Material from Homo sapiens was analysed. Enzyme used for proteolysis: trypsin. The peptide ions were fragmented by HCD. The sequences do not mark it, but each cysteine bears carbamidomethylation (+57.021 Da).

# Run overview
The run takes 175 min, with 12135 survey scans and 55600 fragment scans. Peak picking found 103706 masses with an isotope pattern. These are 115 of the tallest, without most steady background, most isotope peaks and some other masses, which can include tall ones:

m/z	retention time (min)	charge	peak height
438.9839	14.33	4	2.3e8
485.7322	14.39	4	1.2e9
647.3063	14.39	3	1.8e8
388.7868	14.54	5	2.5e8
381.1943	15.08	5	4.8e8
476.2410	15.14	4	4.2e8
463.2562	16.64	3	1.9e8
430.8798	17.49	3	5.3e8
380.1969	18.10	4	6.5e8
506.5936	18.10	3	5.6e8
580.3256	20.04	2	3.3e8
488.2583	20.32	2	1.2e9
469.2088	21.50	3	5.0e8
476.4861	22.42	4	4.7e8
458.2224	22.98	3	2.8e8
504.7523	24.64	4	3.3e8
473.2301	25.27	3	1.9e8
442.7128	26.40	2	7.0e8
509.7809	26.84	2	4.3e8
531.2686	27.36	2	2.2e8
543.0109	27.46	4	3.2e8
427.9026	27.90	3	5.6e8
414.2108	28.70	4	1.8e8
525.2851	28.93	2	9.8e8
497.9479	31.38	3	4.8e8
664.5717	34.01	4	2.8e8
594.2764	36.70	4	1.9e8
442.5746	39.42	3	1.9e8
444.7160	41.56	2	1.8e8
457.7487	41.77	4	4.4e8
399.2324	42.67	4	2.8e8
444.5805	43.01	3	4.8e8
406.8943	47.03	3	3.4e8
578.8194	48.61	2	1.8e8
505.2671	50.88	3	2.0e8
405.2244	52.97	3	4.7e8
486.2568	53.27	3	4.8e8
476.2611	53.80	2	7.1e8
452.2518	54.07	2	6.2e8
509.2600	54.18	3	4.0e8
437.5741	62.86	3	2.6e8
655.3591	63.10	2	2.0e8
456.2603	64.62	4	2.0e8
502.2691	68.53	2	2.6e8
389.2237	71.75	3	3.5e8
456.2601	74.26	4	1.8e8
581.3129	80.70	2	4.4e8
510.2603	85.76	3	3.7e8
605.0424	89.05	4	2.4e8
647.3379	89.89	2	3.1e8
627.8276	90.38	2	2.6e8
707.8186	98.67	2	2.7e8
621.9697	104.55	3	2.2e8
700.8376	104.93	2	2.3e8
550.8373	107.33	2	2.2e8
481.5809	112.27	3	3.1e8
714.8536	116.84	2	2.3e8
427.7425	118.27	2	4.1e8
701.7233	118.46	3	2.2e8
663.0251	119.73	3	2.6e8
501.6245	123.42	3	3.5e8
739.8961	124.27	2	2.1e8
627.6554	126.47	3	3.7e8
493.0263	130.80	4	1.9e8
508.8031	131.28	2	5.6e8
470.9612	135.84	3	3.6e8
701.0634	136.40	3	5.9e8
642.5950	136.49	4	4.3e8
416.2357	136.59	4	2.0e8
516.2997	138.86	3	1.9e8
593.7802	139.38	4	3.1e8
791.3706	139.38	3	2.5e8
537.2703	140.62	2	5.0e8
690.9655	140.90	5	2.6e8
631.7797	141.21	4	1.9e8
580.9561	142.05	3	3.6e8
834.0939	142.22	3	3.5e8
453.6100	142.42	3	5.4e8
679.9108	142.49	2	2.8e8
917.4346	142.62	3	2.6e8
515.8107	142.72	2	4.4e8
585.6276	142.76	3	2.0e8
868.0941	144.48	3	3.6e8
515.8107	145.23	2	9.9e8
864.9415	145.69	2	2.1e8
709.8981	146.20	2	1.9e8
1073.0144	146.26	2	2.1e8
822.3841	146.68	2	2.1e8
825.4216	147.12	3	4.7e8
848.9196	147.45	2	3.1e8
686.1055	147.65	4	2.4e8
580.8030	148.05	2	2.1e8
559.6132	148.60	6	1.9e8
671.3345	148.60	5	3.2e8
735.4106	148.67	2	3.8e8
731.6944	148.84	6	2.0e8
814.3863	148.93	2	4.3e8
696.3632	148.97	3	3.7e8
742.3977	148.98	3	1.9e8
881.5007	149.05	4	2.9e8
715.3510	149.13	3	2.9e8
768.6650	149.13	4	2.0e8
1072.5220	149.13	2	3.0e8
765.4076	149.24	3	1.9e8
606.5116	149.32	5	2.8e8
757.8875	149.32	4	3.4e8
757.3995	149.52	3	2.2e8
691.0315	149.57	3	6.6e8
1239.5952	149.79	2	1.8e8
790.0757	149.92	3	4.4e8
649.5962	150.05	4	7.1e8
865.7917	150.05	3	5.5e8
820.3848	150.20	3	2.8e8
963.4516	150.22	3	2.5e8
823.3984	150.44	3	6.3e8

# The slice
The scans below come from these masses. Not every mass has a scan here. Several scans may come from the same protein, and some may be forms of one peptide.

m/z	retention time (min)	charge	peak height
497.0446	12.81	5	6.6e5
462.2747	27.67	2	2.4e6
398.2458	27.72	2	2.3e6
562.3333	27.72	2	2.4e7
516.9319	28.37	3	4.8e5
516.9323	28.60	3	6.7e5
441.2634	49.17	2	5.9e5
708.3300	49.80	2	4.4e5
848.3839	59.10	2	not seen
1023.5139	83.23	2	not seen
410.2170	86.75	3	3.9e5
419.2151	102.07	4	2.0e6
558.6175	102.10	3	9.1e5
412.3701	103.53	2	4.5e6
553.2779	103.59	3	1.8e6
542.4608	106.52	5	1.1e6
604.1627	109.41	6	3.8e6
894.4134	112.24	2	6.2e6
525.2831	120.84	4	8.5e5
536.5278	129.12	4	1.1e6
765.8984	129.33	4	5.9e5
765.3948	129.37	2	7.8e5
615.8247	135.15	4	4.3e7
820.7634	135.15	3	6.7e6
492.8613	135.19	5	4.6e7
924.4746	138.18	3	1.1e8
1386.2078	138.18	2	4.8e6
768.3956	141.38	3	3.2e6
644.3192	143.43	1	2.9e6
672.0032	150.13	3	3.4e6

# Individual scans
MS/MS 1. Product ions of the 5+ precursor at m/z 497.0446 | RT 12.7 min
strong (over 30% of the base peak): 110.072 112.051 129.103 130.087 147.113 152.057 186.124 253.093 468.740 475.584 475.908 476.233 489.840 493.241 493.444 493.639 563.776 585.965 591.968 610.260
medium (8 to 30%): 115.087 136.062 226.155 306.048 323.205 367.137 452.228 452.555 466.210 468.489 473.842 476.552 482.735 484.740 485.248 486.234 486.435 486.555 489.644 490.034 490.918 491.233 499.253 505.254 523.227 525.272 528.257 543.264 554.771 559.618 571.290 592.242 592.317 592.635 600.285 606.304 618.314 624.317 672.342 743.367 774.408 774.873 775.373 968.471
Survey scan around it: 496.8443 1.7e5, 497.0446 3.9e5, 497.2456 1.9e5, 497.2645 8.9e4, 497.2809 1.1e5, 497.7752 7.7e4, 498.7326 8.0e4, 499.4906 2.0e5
First choice: DHNVGSPPKSPTHASPQHTQTEK as its M+1 isotope (99%)
Ion assignments:
110.072  Imm-H
129.103  y1-H2O
130.087  y1-NH3
147.113  y1
226.155  int(PK)
253.093  b2
323.205  int(PPK)
367.137  b3
452.228  b13+++
466.210  b4
473.842  y22^5
475.908  b14+++
476.233  y8-NH3++
484.740  y8++
493.241  parent-H2O^5
493.444  parent-NH3^5
505.254  y4
523.227  b5
528.257  y9++
554.771  y10-H2O++
559.618  y15+++
563.776  y10++
591.968  y16+++
592.242  b6-H2O
600.285  b12-H2O++
606.304  y5
610.260  b6
624.317  y17+++
672.342  y19+++
743.367  y6
774.873  y14++
775.373  y14++ iso1
968.471  y8

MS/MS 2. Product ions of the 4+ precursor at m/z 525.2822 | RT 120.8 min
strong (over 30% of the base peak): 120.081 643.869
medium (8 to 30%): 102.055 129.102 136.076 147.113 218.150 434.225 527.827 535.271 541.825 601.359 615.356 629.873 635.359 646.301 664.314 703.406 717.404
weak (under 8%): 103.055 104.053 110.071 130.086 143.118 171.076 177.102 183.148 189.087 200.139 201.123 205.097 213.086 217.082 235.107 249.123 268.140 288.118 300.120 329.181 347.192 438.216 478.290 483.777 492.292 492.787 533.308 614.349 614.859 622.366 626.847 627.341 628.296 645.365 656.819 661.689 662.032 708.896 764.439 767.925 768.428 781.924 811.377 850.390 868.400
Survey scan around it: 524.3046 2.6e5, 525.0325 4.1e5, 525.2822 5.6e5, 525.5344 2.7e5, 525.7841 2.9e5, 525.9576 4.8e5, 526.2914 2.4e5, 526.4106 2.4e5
First choice: NSARIIRTAVFGFETSEAK as its M+1 isotope (99%)
Ion assignments:
102.055  Imm-E
120.081  Imm-F
129.102  y1-H2O
130.086  y1-NH3
147.113  y1
171.076  int(TS-H2O)
177.102  int(FG-CO)
189.087  int(TS)
200.139  y2-H2O
201.123  y2-NH3
205.097  int(FG)
217.082  int(SE)
218.150  y2
268.140  y5++
288.118  int(SEA)
329.181  y3-H2O
347.192  y3
434.225  y4
483.777  b9-NH3++
492.292  b9++
533.308  b10-NH3++
535.271  y5
541.825  b10++
615.356  b11++
635.359  b12-NH3++
643.869  b12++
646.301  y6-H2O
661.689  y18+++
664.314  y6
708.896  b13-NH3++
717.404  b13++
781.924  b14++
811.377  y7
850.390  y8-H2O
868.400  y8

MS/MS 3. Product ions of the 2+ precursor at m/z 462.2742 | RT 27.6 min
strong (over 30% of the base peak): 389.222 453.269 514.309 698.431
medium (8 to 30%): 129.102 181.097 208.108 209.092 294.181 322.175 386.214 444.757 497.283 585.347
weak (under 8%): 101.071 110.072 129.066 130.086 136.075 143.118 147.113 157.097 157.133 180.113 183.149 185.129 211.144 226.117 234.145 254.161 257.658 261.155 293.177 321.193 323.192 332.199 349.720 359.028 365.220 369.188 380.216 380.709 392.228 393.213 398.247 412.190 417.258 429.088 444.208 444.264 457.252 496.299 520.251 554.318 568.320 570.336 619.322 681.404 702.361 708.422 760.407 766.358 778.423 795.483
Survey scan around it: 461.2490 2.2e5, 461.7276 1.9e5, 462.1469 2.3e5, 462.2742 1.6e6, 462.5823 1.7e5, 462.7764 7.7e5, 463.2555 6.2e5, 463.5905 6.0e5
First choice: QPLAPRNK (99%)
Ion assignments:
101.071  a1
129.102  y1-H2O
130.086  y1-NH3
147.113  y1
157.133  int(LA-CO)
183.149  int(PL-CO)
185.129  int(LA)
208.108  b2-H2O
209.092  b2-NH3
211.144  int(PL)
226.117  b2
254.161  int(PR)
257.658  y4++
261.155  y2
293.177  y5++
321.193  b3-H2O
322.175  b3-NH3
323.192  b6-H2O++
332.199  b6++
349.720  y6++
380.216  b7-H2O++
380.709  b7-NH3++
389.222  b7++
392.228  b4-H2O
393.213  b4-NH3
398.247  y7++
417.258  y3
453.269  parent-H2O++
496.299  y4-H2O
497.283  y4-NH3
514.309  y4
568.320  y5-NH3
585.347  y5
681.404  y6-NH3
698.431  y6
760.407  b7-NH3
795.483  y7

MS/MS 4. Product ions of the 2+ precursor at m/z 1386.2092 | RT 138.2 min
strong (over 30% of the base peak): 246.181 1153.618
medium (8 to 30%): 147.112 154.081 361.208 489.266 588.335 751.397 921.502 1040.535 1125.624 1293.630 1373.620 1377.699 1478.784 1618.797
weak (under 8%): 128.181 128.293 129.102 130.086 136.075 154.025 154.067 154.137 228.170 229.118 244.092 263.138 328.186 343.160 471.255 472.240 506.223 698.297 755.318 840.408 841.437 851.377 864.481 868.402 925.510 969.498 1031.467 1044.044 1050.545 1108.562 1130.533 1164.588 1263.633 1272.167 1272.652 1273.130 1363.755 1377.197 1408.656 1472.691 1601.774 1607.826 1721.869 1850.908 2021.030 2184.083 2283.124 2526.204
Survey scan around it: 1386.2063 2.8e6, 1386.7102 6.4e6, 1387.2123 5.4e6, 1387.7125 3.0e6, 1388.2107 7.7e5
First choice: VEVVEERQAIPLDENEGIYVQDVK (99%)
Ion assignments:
129.102  y1-H2O
130.086  y1-NH3
136.075  Imm-Y
147.112  y1
228.170  y2-H2O
229.118  b2
244.092  int(EN)
246.181  y2
263.138  int(YV)
328.186  b3
343.160  int(VQD)
361.208  y3
471.255  y4-H2O
472.240  y4-NH3
489.266  y4
506.223  int(YVQD)
588.335  y5
698.297  int(PLDENE)
751.397  y6
841.437  b7
864.481  y7
921.502  y8
969.498  b8
1040.535  b9
1044.044  y18++
1050.545  y9
1108.562  y19++
1125.624  a10
1153.618  b10
1164.588  y10
1293.630  y11
1363.755  b12
1377.197  parent-H2O++
1377.699  parent-NH3++
1408.656  y12
1478.784  b13
1601.774  y14-NH3
1607.826  b14
1618.797  y14
1721.869  b15
1850.908  b16
2021.030  b18
2184.083  b19

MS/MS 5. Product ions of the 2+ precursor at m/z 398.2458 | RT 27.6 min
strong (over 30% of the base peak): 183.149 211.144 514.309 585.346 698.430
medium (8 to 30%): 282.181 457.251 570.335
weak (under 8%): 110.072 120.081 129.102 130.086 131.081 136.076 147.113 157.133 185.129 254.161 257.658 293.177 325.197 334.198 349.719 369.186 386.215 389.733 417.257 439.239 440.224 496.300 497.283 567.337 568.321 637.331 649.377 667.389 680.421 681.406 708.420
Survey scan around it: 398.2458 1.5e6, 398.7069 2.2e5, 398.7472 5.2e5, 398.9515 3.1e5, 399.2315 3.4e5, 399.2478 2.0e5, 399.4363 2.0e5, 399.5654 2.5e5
Compared with scan 3, this peptide measures about 128.06 Da lighter. Shared peaks include that scan's y1, y3, y4, y4++, y5, y5++, y6 and y6++.
First choice: PLAPRNK (99%)
Ion assignments:
129.102  y1-H2O
130.086  y1-NH3
147.113  y1
157.133  int(LA-CO)
183.149  a2
185.129  int(LA)
211.144  b2
254.161  int(PR)
257.658  y4++
282.181  b3
293.177  y5++
325.197  int(APR)
349.719  y6++
389.733  parent-NH3++
417.257  y3
439.239  int(APRN)
496.300  y4-H2O
497.283  y4-NH3
514.309  y4
568.321  y5-NH3
585.346  y5
649.377  b6
681.406  y6-NH3
698.430  y6

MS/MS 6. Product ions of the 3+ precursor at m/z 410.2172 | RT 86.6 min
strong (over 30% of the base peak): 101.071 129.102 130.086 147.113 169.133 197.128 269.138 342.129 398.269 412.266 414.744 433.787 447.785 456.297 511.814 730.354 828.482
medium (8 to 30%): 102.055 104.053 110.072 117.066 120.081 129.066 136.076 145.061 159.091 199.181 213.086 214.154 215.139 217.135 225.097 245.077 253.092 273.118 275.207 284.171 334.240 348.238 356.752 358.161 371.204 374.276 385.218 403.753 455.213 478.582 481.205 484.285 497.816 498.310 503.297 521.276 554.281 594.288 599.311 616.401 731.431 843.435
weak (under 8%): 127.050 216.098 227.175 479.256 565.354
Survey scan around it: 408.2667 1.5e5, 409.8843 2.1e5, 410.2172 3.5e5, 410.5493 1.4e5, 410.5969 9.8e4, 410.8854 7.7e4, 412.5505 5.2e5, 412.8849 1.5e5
First choice: GSQILMDLSHK (99%)
Ion assignments:
101.071  Imm-Q
104.053  Imm-M
110.072  Imm-H
117.066  a2
127.050  b2-H2O
129.102  y1-H2O
130.086  y1-NH3
145.061  b2
147.113  y1
273.118  b3
284.171  y2
371.204  y3
484.285  y4
599.311  y5
730.354  y6
843.435  y7

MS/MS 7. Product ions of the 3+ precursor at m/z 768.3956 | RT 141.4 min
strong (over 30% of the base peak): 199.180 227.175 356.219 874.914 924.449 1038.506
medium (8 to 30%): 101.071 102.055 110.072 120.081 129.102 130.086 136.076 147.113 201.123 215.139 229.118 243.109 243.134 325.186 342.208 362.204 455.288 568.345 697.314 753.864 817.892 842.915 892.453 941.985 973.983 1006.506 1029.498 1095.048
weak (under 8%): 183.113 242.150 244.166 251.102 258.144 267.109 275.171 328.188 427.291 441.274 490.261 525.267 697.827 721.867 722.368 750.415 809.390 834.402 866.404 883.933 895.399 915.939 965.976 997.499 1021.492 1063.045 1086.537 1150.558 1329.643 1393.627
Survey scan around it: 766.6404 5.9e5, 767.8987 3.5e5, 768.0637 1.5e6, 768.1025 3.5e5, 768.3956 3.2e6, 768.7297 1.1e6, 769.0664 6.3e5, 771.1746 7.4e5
First choice: ILEVVNQIQDEERM(ox)VQSQK as its M+1 isotope (99%)
Ion assignments:
101.071  Imm-Q
102.055  Imm-E
129.102  y1-H2O
130.086  y1-NH3
147.113  y1
199.180  a2
201.123  int(EV-CO)
215.139  int(LE-CO)
227.175  b2
229.118  int(EV)
242.150  int(QI)
243.109  int(NQ)
243.134  int(LE)
258.144  y2-NH3
275.171  y2
328.188  int(EVV)
356.219  b3
362.204  y3
427.291  a4
455.288  b4
490.261  y4
697.314  y11++
721.867  y12-CH4SO++
722.368  y12-CH4SO++ iso1
753.864  y12++
817.892  y13++
842.915  y14-CH4SO++
866.404  y14-NH3++
874.914  y14++
892.453  y15-CH4SO++
915.939  y15-NH3++
924.449  y15++
941.985  y16-CH4SO++
973.983  y16++
1006.506  y17-CH4SO++
1029.498  y17-H2O++
1038.506  y17++
1063.045  y18-CH4SO++
1086.537  y18-NH3++
1095.048  y18++
1150.558  y9
1329.643  y11-CH4SO
1393.627  y11

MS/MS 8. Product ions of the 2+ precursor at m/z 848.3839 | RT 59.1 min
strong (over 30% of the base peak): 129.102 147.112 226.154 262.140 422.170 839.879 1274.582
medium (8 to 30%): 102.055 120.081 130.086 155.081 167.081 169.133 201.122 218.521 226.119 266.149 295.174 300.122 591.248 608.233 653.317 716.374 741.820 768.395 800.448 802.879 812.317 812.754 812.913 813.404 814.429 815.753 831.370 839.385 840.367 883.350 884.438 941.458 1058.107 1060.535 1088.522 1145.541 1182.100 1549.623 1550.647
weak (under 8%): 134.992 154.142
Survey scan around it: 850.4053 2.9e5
First choice: RLVGEEEAGFGECDK (99%)
Ion assignments:
102.055  Imm-E
120.081  Imm-F
129.102  y1-H2O
130.086  y1-NH3
147.112  y1
262.140  y2
422.170  y3
608.233  y5
812.317  y7
813.404  b7
839.385  parent-H2O++
839.879  parent-NH3++
883.350  y8
884.438  b8
941.458  b9
1060.535  a10
1088.522  b10
1145.541  b11
1274.582  b12
1549.623  b14

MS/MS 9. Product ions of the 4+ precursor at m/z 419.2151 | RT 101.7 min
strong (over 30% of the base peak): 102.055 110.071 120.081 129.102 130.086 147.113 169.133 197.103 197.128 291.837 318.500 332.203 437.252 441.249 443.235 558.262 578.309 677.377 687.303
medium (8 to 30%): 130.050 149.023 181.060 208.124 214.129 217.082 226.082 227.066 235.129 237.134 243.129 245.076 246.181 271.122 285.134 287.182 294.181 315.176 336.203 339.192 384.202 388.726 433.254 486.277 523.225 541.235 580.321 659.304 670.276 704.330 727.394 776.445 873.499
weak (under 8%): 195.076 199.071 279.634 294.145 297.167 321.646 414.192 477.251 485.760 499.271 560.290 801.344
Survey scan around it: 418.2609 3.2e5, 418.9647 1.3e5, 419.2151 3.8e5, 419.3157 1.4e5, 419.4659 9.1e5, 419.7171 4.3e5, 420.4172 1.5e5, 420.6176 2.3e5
First choice: TTQTSNAPDVNDAIVK (90%)
Ion assignments:
129.102  y1-H2O
130.086  y1-NH3
147.113  y1
246.181  y2
414.192  b4-H2O
477.251  y9-NH3++
485.760  y9++
578.309  y11++
687.303  b7-NH3
704.330  b7

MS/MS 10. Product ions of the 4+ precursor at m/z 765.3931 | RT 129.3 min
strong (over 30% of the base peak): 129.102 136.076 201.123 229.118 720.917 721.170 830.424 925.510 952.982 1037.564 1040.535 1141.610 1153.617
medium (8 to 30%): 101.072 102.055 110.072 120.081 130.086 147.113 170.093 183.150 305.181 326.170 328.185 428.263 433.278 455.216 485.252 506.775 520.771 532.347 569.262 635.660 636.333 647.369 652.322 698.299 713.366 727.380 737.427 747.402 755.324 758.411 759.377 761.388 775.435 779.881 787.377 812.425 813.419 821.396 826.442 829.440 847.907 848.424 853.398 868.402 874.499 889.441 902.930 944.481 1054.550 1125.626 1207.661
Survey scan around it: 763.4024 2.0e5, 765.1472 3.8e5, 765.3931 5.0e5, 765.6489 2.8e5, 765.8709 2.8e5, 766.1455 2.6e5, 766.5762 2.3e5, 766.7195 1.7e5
First choice: VEVVEERQAIPLDENEGIYVQDVKTGK as its M+1 isotope (80%); alternatively VEVVEERQAIPLDEN(deam)EGIYVQDVKTGK (10%)
A deamidated peptide is hard to tell from a heavier isotope of the unmodified one.
Ion assignments for the leading candidate:
101.072  Imm-Q
102.055  Imm-E
129.102  y1-H2O
130.086  y1-NH3
136.076  Imm-Y
147.113  y1
201.123  a2
229.118  b2
305.181  y3
326.170  int(PLD)
328.185  b3
433.278  y4
455.216  int(PLDE)
485.252  b8++
520.771  b9++
532.347  y5
635.660  y17+++
647.369  y6
698.299  int(PLDENE)
758.411  y7-NH3
775.435  y7
847.907  y15++
874.499  y8
944.481  y17-NH3++
952.982  y17++
1037.564  y9
1040.535  b9
1125.626  a10
1153.617  b10
1207.661  y11

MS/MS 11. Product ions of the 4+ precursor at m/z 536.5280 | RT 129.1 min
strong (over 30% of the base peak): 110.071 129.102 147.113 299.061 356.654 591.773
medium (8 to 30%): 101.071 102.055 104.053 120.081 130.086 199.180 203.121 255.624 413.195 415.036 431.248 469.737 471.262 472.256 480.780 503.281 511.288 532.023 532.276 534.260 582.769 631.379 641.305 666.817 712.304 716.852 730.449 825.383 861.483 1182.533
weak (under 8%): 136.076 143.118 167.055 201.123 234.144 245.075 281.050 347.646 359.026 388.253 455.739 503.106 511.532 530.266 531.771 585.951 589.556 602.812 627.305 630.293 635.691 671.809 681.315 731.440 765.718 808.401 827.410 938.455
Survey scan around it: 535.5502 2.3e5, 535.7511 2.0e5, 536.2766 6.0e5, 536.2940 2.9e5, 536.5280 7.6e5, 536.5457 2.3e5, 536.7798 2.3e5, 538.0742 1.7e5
First choice: HTRDSDIIEDVMVKDLQK as its M+1 isotope (99%)
Ion assignments:
101.071  Imm-Q
102.055  Imm-E
104.053  Imm-M
110.071  Imm-H
129.102  y1-H2O
130.086  y1-NH3
147.113  y1
245.075  int(ED)
255.624  b4++
347.646  b6-H2O++
356.654  b6++
388.253  y3
413.195  b7++
431.248  y7++
469.737  b8++
480.780  y8++
503.281  y4
531.771  parent-H2O++++
532.023  parent-NH3++++
532.276  parent-NH3++++ iso1
534.260  b9++
582.769  b10-H2O++
591.773  b10++
602.812  y10++
631.379  y5
641.305  b11++
712.304  b6
730.449  y6
825.383  b7
861.483  y7
1182.533  b10

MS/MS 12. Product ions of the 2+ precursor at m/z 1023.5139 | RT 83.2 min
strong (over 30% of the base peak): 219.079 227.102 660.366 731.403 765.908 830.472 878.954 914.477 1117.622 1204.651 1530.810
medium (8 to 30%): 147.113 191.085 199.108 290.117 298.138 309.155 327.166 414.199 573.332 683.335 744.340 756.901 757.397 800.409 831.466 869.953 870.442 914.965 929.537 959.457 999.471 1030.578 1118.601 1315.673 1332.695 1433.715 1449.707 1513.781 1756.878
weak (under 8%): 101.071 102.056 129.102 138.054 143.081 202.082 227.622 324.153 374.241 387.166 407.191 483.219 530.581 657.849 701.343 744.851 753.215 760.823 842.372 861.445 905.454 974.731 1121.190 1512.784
First choice: SMAPEPTQSSTVVASAQQVK (99%)
Ion assignments:
101.071  Imm-Q
102.056  Imm-E
129.102  y1-H2O
147.113  y1
191.085  a2
199.108  int(PT)
219.079  b2
227.102  int(PE)
290.117  b3
298.138  int(APE)
309.155  int(PTQ-H2O)
324.153  int(PEP)
327.166  int(PTQ)
374.241  y3
387.166  b4
414.199  int(PTQS)
573.332  y5
657.849  y13-H2O++
660.366  y6
731.403  y7
756.901  y15-H2O++
757.397  y15-NH3++
765.908  y15++
830.472  y8
842.372  b8
869.953  y17-H2O++
870.442  y17-NH3++
878.954  y17++
905.454  y18-H2O++
914.477  y18++
929.537  y9
1030.578  y10
1117.622  y11
1204.651  y12
1315.673  y13-NH3
1332.695  y13
1512.784  y15-H2O
1513.781  y15-NH3
1530.810  y15
1756.878  y17

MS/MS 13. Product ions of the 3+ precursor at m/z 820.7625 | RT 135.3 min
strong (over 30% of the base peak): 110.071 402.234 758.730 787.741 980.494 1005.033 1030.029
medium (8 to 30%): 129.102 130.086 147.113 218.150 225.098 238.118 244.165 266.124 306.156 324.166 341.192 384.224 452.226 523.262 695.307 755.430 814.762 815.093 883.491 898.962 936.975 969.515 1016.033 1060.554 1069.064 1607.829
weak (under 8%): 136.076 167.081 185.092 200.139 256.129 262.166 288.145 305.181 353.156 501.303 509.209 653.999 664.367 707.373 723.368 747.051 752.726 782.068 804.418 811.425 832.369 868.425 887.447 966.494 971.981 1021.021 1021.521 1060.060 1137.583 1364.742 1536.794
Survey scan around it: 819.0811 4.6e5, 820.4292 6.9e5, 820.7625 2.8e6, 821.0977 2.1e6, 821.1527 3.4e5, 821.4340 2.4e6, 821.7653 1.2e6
First choice: VSHQAGDHWLIRGPLEYVPSAK (99%)
Ion assignments:
110.071  Imm-H
129.102  y1-H2O
130.086  y1-NH3
136.076  Imm-Y
147.113  y1
167.081  int(PS-H2O)
185.092  int(PS)
200.139  y2-H2O
218.150  y2
225.098  int(SH)
238.118  int(PSA-H2O)
256.129  int(PSA)
266.124  int(HQ)
305.181  y3
306.156  b3-H2O
324.166  b3
353.156  int(SHQ)
384.224  y4-H2O
402.234  y4
452.226  b4
501.303  y5
523.262  b5
664.367  y6
695.307  b7
758.730  y20+++
787.741  y21+++
814.762  parent-H2O+++
815.093  parent-NH3+++
832.369  b8
883.491  y15++
898.962  b16++
969.515  y17++
971.981  b17-NH3++
980.494  b17++
1005.033  y18++
1021.021  b18-H2O++
1021.521  b18-NH3++
1030.029  b18++
1060.060  y19-H2O++
1069.064  y19++
1137.583  y20++
1536.794  b14-H2O

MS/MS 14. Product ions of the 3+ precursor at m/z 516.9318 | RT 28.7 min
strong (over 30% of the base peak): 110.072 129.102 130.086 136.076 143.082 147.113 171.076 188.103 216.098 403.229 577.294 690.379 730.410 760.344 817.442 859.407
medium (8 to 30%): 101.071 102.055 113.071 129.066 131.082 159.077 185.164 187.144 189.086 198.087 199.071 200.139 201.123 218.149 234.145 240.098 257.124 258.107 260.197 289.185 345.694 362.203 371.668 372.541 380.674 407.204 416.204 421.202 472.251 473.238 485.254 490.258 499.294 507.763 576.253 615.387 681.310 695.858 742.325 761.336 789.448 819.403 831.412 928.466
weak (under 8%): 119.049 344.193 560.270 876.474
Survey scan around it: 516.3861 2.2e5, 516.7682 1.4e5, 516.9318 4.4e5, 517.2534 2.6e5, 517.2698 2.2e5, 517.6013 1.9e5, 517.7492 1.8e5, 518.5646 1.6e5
First choice: GTCRTPSVLSQQSK (99%)
Ion assignments:
101.071  Imm-Q
129.102  y1-H2O
130.086  y1-NH3
131.082  a2
147.113  y1
159.077  b2
234.145  y2
344.193  y3-H2O
345.694  y6++
362.203  y3
371.668  b7-H2O++
380.674  b7++
421.202  b8-H2O++
472.251  y4-H2O
473.238  y4-NH3
490.258  y4
560.270  y5-NH3
576.253  b5
577.294  y5
690.379  y6
695.858  y12++
742.325  b7-H2O
760.344  b7
789.448  y7
831.412  a8
859.407  b8
876.474  y8
Probable second peptide in the scan: NTSDVINAAK [z=2] - b2 216.098, y2 218.149, y3 289.185, y4 403.229, y6 615.387, y7 730.410, y8 817.442

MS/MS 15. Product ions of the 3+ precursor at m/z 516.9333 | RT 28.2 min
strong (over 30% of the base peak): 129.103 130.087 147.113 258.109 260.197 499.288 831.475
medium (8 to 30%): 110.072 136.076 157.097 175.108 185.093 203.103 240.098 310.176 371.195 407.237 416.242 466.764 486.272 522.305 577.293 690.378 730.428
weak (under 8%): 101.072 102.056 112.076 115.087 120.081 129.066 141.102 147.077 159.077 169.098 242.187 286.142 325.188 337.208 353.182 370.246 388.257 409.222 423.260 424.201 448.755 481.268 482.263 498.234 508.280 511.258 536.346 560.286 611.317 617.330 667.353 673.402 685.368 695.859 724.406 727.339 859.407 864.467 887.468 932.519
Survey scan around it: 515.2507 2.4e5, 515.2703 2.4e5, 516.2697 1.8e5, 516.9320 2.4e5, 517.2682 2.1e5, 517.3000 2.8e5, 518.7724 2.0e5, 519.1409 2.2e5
Same precursor as scan 14. The peaks in common include that scan's b2, b8, y1, y5, y6 and y12++.
First choice: GTCRTPSVLSQQSK (90%)
Ion assignments:
101.072  Imm-Q
129.103  y1-H2O
130.087  y1-NH3
147.113  y1
159.077  b2
511.258  parent-NH3+++
577.293  y5
690.378  y6
695.859  y12++
859.407  b8

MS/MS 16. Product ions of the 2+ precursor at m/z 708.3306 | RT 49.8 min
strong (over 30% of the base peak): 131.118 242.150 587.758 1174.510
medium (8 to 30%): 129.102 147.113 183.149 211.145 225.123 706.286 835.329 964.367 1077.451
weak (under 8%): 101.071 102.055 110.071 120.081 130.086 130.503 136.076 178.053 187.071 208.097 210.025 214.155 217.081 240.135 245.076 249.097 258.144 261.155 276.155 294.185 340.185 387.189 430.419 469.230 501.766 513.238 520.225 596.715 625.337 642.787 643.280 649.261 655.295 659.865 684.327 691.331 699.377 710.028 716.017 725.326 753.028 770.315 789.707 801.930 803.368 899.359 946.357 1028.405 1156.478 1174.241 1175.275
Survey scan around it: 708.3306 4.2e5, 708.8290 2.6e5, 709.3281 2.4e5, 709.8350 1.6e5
First choice: LQPLEEGEDEEK (99%)
Ion assignments:
101.071  Imm-Q
102.055  Imm-E
129.102  y1-H2O
130.086  y1-NH3
147.113  y1
183.149  int(PL-CO)
187.071  int(EG)
211.145  int(PL)
214.155  a2
217.081  int(ED-CO)
225.123  b2-NH3
242.150  b2
245.076  int(ED)
258.144  y2-H2O
276.155  y2
340.185  int(PLE)
387.189  y3-H2O
469.230  int(PLEE)
520.225  y4
587.758  y10++
642.787  y11-H2O++
643.280  y11-NH3++
649.261  y5
655.295  int(PLEEGE)
706.286  y6
835.329  y7
946.357  y8-H2O
964.367  y8
1077.451  y9
1174.510  y10

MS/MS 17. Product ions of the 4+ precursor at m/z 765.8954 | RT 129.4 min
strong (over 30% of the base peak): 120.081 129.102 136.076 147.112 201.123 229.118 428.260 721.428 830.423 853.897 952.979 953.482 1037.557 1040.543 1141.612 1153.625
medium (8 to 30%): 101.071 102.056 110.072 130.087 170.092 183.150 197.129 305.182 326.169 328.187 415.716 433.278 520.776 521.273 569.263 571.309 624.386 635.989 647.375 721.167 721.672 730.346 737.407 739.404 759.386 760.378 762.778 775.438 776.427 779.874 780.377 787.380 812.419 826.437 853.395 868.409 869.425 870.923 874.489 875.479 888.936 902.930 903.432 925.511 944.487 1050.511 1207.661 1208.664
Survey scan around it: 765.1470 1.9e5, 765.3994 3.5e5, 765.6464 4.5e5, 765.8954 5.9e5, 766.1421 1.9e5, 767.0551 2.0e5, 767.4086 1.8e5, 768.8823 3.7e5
First choice: VEVVEERQAIPLDEN(deam)EGIYVQDVKTGK as its M+2 isotope (80%); alternatively VEVVEERQAIPLDENEGIYVQDVKTGK as its M+3 isotope (5%); alternatively anything else (15%)
A deamidated peptide is hard to tell from a heavier isotope of the unmodified one.
Ion assignments for the leading candidate:
101.071  Imm-Q
102.056  Imm-E
129.102  y1-H2O
130.087  y1-NH3
136.076  Imm-Y
147.112  y1
201.123  a2
229.118  b2
305.182  y3
326.169  int(PLD)
328.187  b3
433.278  y4
520.776  b9++
521.273  b9++ iso1
635.989  y17+++
647.375  y6
775.438  y7
874.489  y8
944.487  y17-H2O++
953.482  y17++
1037.557  y9
1040.543  b9
1153.625  b10
1207.661  y11
1208.664  y11 iso1

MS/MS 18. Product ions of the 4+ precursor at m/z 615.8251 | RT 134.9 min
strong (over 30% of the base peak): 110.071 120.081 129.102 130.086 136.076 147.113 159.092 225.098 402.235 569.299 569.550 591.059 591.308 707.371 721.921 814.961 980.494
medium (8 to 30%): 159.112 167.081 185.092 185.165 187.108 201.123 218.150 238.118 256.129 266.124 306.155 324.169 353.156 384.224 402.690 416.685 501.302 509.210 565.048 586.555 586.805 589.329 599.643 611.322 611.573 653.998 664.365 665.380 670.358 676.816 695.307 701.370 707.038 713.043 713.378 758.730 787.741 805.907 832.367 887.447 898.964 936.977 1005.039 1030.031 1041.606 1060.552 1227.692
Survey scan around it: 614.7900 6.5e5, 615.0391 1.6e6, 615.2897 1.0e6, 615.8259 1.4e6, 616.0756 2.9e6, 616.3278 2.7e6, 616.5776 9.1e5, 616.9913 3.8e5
Same neutral mass as scan 13, at another charge and at about the same time. Recurring here: scan 13's y1, y2, y4, y5, y6, y18++, y20+++ and y21+++.
First choice: VSHQAGDHWLIRGPLEYVPSAK (99%)
Ion assignments:
110.071  Imm-H
129.102  y1-H2O
130.086  y1-NH3
136.076  Imm-Y
147.113  y1
159.092  Imm-W
159.112  a2
167.081  int(PS-H2O)
185.092  int(PS)
187.108  b2
201.123  y2-NH3
218.150  y2
225.098  int(SH)
238.118  int(PSA-H2O)
256.129  int(PSA)
266.124  int(HQ)
306.155  b3-H2O
324.169  b3
353.156  int(SHQ)
384.224  y4-H2O
402.235  y4
416.685  b8++
501.302  y5
569.299  y20++++
569.550  y20++++ iso1
589.329  y15+++
591.059  y21++++
591.308  y21++++ iso1
599.643  b16+++
611.322  parent-H2O++++
611.573  parent-NH3++++
653.998  b17+++
664.365  y6
665.380  y12++
670.358  y18+++
695.307  b7
713.043  y19+++
713.378  y19+++ iso1
721.921  y13++
758.730  y20+++
787.741  y21+++
814.961  y14++
832.367  b8
898.964  b16++
980.494  b17++
1005.039  y18++
1030.031  b18++

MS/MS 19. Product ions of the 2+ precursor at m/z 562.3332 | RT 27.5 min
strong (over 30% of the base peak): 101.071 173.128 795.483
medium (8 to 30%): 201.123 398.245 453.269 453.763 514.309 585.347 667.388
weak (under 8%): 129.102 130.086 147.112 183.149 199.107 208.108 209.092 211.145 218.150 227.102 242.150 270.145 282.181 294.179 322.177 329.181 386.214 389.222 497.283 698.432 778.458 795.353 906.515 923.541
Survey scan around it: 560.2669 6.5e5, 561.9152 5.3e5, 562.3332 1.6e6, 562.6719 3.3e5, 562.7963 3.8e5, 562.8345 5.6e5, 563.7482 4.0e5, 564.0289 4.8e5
Relative to scan 3, the neutral mass is about 200.12 Da heavier. The peaks in common include that scan's y1, y4, y5, y6, y7 and y7++.
First choice: SLQPLAPRNK (99%)
Ion assignments:
101.071  Imm-Q
129.102  y1-H2O
130.086  y1-NH3
147.112  y1
173.128  a2
183.149  int(PL-CO)
201.123  b2
211.145  int(PL)
242.150  int(LQ)
282.181  int(PLA)
329.181  b3
398.245  y7++
453.763  y8-NH3++
497.283  y4-NH3
514.309  y4
585.347  y5
698.432  y6
778.458  y7-NH3
795.483  y7
906.515  y8-NH3
923.541  y8

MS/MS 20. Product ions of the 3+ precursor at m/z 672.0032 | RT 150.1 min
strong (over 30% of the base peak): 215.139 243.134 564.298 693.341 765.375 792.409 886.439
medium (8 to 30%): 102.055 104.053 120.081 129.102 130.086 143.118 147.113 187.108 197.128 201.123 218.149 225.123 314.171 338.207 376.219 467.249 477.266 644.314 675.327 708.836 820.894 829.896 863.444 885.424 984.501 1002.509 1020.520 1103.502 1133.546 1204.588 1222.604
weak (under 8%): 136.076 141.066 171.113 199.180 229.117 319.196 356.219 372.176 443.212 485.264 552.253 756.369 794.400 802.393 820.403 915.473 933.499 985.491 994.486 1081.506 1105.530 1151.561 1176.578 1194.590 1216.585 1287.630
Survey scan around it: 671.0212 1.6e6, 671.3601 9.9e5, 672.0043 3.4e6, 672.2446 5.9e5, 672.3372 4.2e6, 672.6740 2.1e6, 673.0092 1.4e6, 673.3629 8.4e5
First choice: not identified

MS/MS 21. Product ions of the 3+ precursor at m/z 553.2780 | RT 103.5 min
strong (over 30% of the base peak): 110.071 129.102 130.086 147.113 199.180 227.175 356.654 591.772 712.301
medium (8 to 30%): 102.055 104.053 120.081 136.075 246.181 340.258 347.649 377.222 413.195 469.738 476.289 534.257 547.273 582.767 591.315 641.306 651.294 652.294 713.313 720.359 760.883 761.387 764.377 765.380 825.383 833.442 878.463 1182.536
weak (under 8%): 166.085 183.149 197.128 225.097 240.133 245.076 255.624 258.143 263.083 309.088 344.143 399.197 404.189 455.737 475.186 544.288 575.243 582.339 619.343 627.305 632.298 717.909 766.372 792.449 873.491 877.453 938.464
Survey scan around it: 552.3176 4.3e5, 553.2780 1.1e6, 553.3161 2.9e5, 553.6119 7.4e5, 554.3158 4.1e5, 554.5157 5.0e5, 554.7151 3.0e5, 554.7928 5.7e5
First choice: HTRDSDIIEDVMVK (99%)
Ion assignments:
102.055  Imm-E
104.053  Imm-M
110.071  Imm-H
129.102  y1-H2O
130.086  y1-NH3
147.113  y1
199.180  int(II-CO)
227.175  int(II)
245.076  int(ED)
246.181  y2
255.624  b4++
344.143  int(EDV)
347.649  b6-H2O++
356.654  b6++
377.222  y3
404.189  b7-H2O++
413.195  b7++
469.738  b8++
475.186  int(EDVM)
476.289  y4
534.257  b9++
547.273  parent-H2O+++
582.767  b10-H2O++
591.315  y5
591.772  b10++
641.306  b11++
712.301  b6
720.359  y6
760.883  y13++
761.387  y13++ iso1
825.383  b7
833.442  y7
938.464  b8
1182.536  b10

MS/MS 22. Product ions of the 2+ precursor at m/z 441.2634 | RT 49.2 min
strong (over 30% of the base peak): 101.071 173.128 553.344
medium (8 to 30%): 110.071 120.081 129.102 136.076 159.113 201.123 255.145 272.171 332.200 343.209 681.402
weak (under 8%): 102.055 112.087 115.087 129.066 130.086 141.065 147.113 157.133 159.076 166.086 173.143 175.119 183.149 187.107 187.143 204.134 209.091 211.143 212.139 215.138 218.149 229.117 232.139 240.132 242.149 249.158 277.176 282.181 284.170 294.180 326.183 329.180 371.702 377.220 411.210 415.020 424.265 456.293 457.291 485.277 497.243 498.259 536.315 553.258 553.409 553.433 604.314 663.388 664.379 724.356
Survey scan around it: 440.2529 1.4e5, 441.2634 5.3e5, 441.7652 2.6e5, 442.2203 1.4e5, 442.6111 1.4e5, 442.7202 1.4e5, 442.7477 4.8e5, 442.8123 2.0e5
Relative to scan 19, this peptide measures about 242.14 Da lighter. The peaks in common include scan 19's b2 and b3. Shifted by that mass, divided by the ion's charge: scan 19's y4 to 272.171 (y2 here), y5 to 343.209 (y3 here), y6 to 456.293 (y4 here), y7 to 553.344 (y5 here), y7++ to 277.176 (y5++ here).
First choice: SLQPLAPR (99%)
Ion assignments:
101.071  Imm-Q
112.087  Imm-R-NH3
173.128  a2
175.119  y1
183.149  int(PL-CO)
201.123  b2
211.143  int(PL)
242.149  int(LQ)
255.145  y2-NH3
272.171  y2
277.176  y5++
282.181  int(PLA)
326.183  y3-NH3
329.180  b3
343.209  y3
456.293  y4
536.315  y5-NH3
553.344  y5
664.379  y6-NH3
681.402  y6

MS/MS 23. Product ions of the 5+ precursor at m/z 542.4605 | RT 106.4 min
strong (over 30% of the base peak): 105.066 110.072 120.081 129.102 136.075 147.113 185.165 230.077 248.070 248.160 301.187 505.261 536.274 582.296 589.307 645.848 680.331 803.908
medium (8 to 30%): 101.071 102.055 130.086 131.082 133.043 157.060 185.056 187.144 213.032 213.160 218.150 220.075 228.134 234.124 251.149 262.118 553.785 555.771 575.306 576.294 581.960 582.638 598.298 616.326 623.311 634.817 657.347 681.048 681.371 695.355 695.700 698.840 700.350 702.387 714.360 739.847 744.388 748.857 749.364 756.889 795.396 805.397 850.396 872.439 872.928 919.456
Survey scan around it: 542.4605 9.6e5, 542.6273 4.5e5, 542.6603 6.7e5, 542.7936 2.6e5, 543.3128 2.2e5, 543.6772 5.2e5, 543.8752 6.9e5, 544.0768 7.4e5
First choice: SCDNFNLLHPIFQRHAHEQDTK as its M+1 isotope (70%); alternatively SCDN(deam)FNLLHPIFQRHAHEQDTK (10%); alternatively SCDNFN(deam)LLHPIFQRHAHEQDTK (10%)
A deamidated peptide is hard to tell from a heavier isotope of the unmodified one.
Ion assignments for the leading candidate:
101.071  Imm-Q
102.055  Imm-E
110.072  Imm-H
120.081  Imm-F
129.102  y1-H2O
130.086  y1-NH3
133.043  Imm-C(cam)
147.113  y1
220.075  a2
248.070  b2
248.160  y2
536.274  y13+++
581.960  y14+++
582.296  y14+++ iso1
657.347  y16+++
698.840  y11++
744.388  y18+++
795.396  y13-NH3++
803.908  y13++
872.439  y14++

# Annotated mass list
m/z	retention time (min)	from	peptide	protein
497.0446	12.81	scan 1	DHNVGSPPKSPTHASPQHTQTEK as its M+1 isotope	BLTP3B
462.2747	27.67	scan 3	QPLAPRNK	MVP
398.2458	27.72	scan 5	PLAPRNK	MVP
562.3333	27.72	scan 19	SLQPLAPRNK	MVP
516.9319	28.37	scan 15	GTCRTPSVLSQQSK	BLTP3B
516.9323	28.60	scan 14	GTCRTPSVLSQQSK	BLTP3B
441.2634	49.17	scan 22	SLQPLAPR	MVP
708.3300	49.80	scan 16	LQPLEEGEDEEK	MVP
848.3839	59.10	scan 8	RLVGEEEAGFGECDK	ENDOD1
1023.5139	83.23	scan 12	SMAPEPTQSSTVVASAQQVK	BLTP3B
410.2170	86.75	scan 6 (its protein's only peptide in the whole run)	GSQILMDLSHK	NEURL1 (rests on one peptide)
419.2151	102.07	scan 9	TTQTSNAPDVNDAIVK	BLTP3B
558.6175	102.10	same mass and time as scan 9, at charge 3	TTQTSNAPDVNDAIVK	BLTP3B
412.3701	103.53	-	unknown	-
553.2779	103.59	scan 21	HTRDSDIIEDVMVK	ENDOD1
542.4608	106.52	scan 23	SCDNFNLLHPIFQRHAHEQDTK as its M+1 isotope (uncertain)	BLTP3B
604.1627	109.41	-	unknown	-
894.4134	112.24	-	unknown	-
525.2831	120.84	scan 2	NSARIIRTAVFGFETSEAK as its M+1 isotope	MVP
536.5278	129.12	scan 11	HTRDSDIIEDVMVKDLQK as its M+1 isotope	ENDOD1
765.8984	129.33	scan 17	VEVVEERQAIPLDEN(deam)EGIYVQDVKTGK as its M+2 isotope (uncertain)	MVP
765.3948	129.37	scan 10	VEVVEERQAIPLDENEGIYVQDVKTGK as its M+1 isotope (uncertain)	MVP
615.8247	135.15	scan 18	VSHQAGDHWLIRGPLEYVPSAK	MVP
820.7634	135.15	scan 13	VSHQAGDHWLIRGPLEYVPSAK	MVP
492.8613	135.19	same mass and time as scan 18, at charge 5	VSHQAGDHWLIRGPLEYVPSAK	MVP
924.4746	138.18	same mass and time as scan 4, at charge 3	VEVVEERQAIPLDENEGIYVQDVK	MVP
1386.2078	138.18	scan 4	VEVVEERQAIPLDENEGIYVQDVK	MVP
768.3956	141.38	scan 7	ILEVVNQIQDEERM(ox)VQSQK as its M+1 isotope	ENDOD1
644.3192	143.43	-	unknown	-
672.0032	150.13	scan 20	unknown	-

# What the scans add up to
- Scans 1, 9, 12, 14, 15 and 23: 5 peptides of Bridge-like lipid transfer protein family member 3B (BLTP3B, A0JNW5). These scans cover residues 273-308, 409-431, 437-450 and 646-667 of its 1464 residues.
- Scans 2, 3, 4, 5, 10, 13, 16, 17, 18, 19 and 22: 9 peptides of Major vault protein (MVP, Q14764). These scans cover residues 337-397, 445-454 and 594-612 of its 893 residues.
- Scans 7, 8, 11 and 21: 4 peptides of Endonuclease domain-containing 1 protein (ENDOD1, O94919). These scans cover residues 22-36, 239-256 and 282-300 of its 500 residues.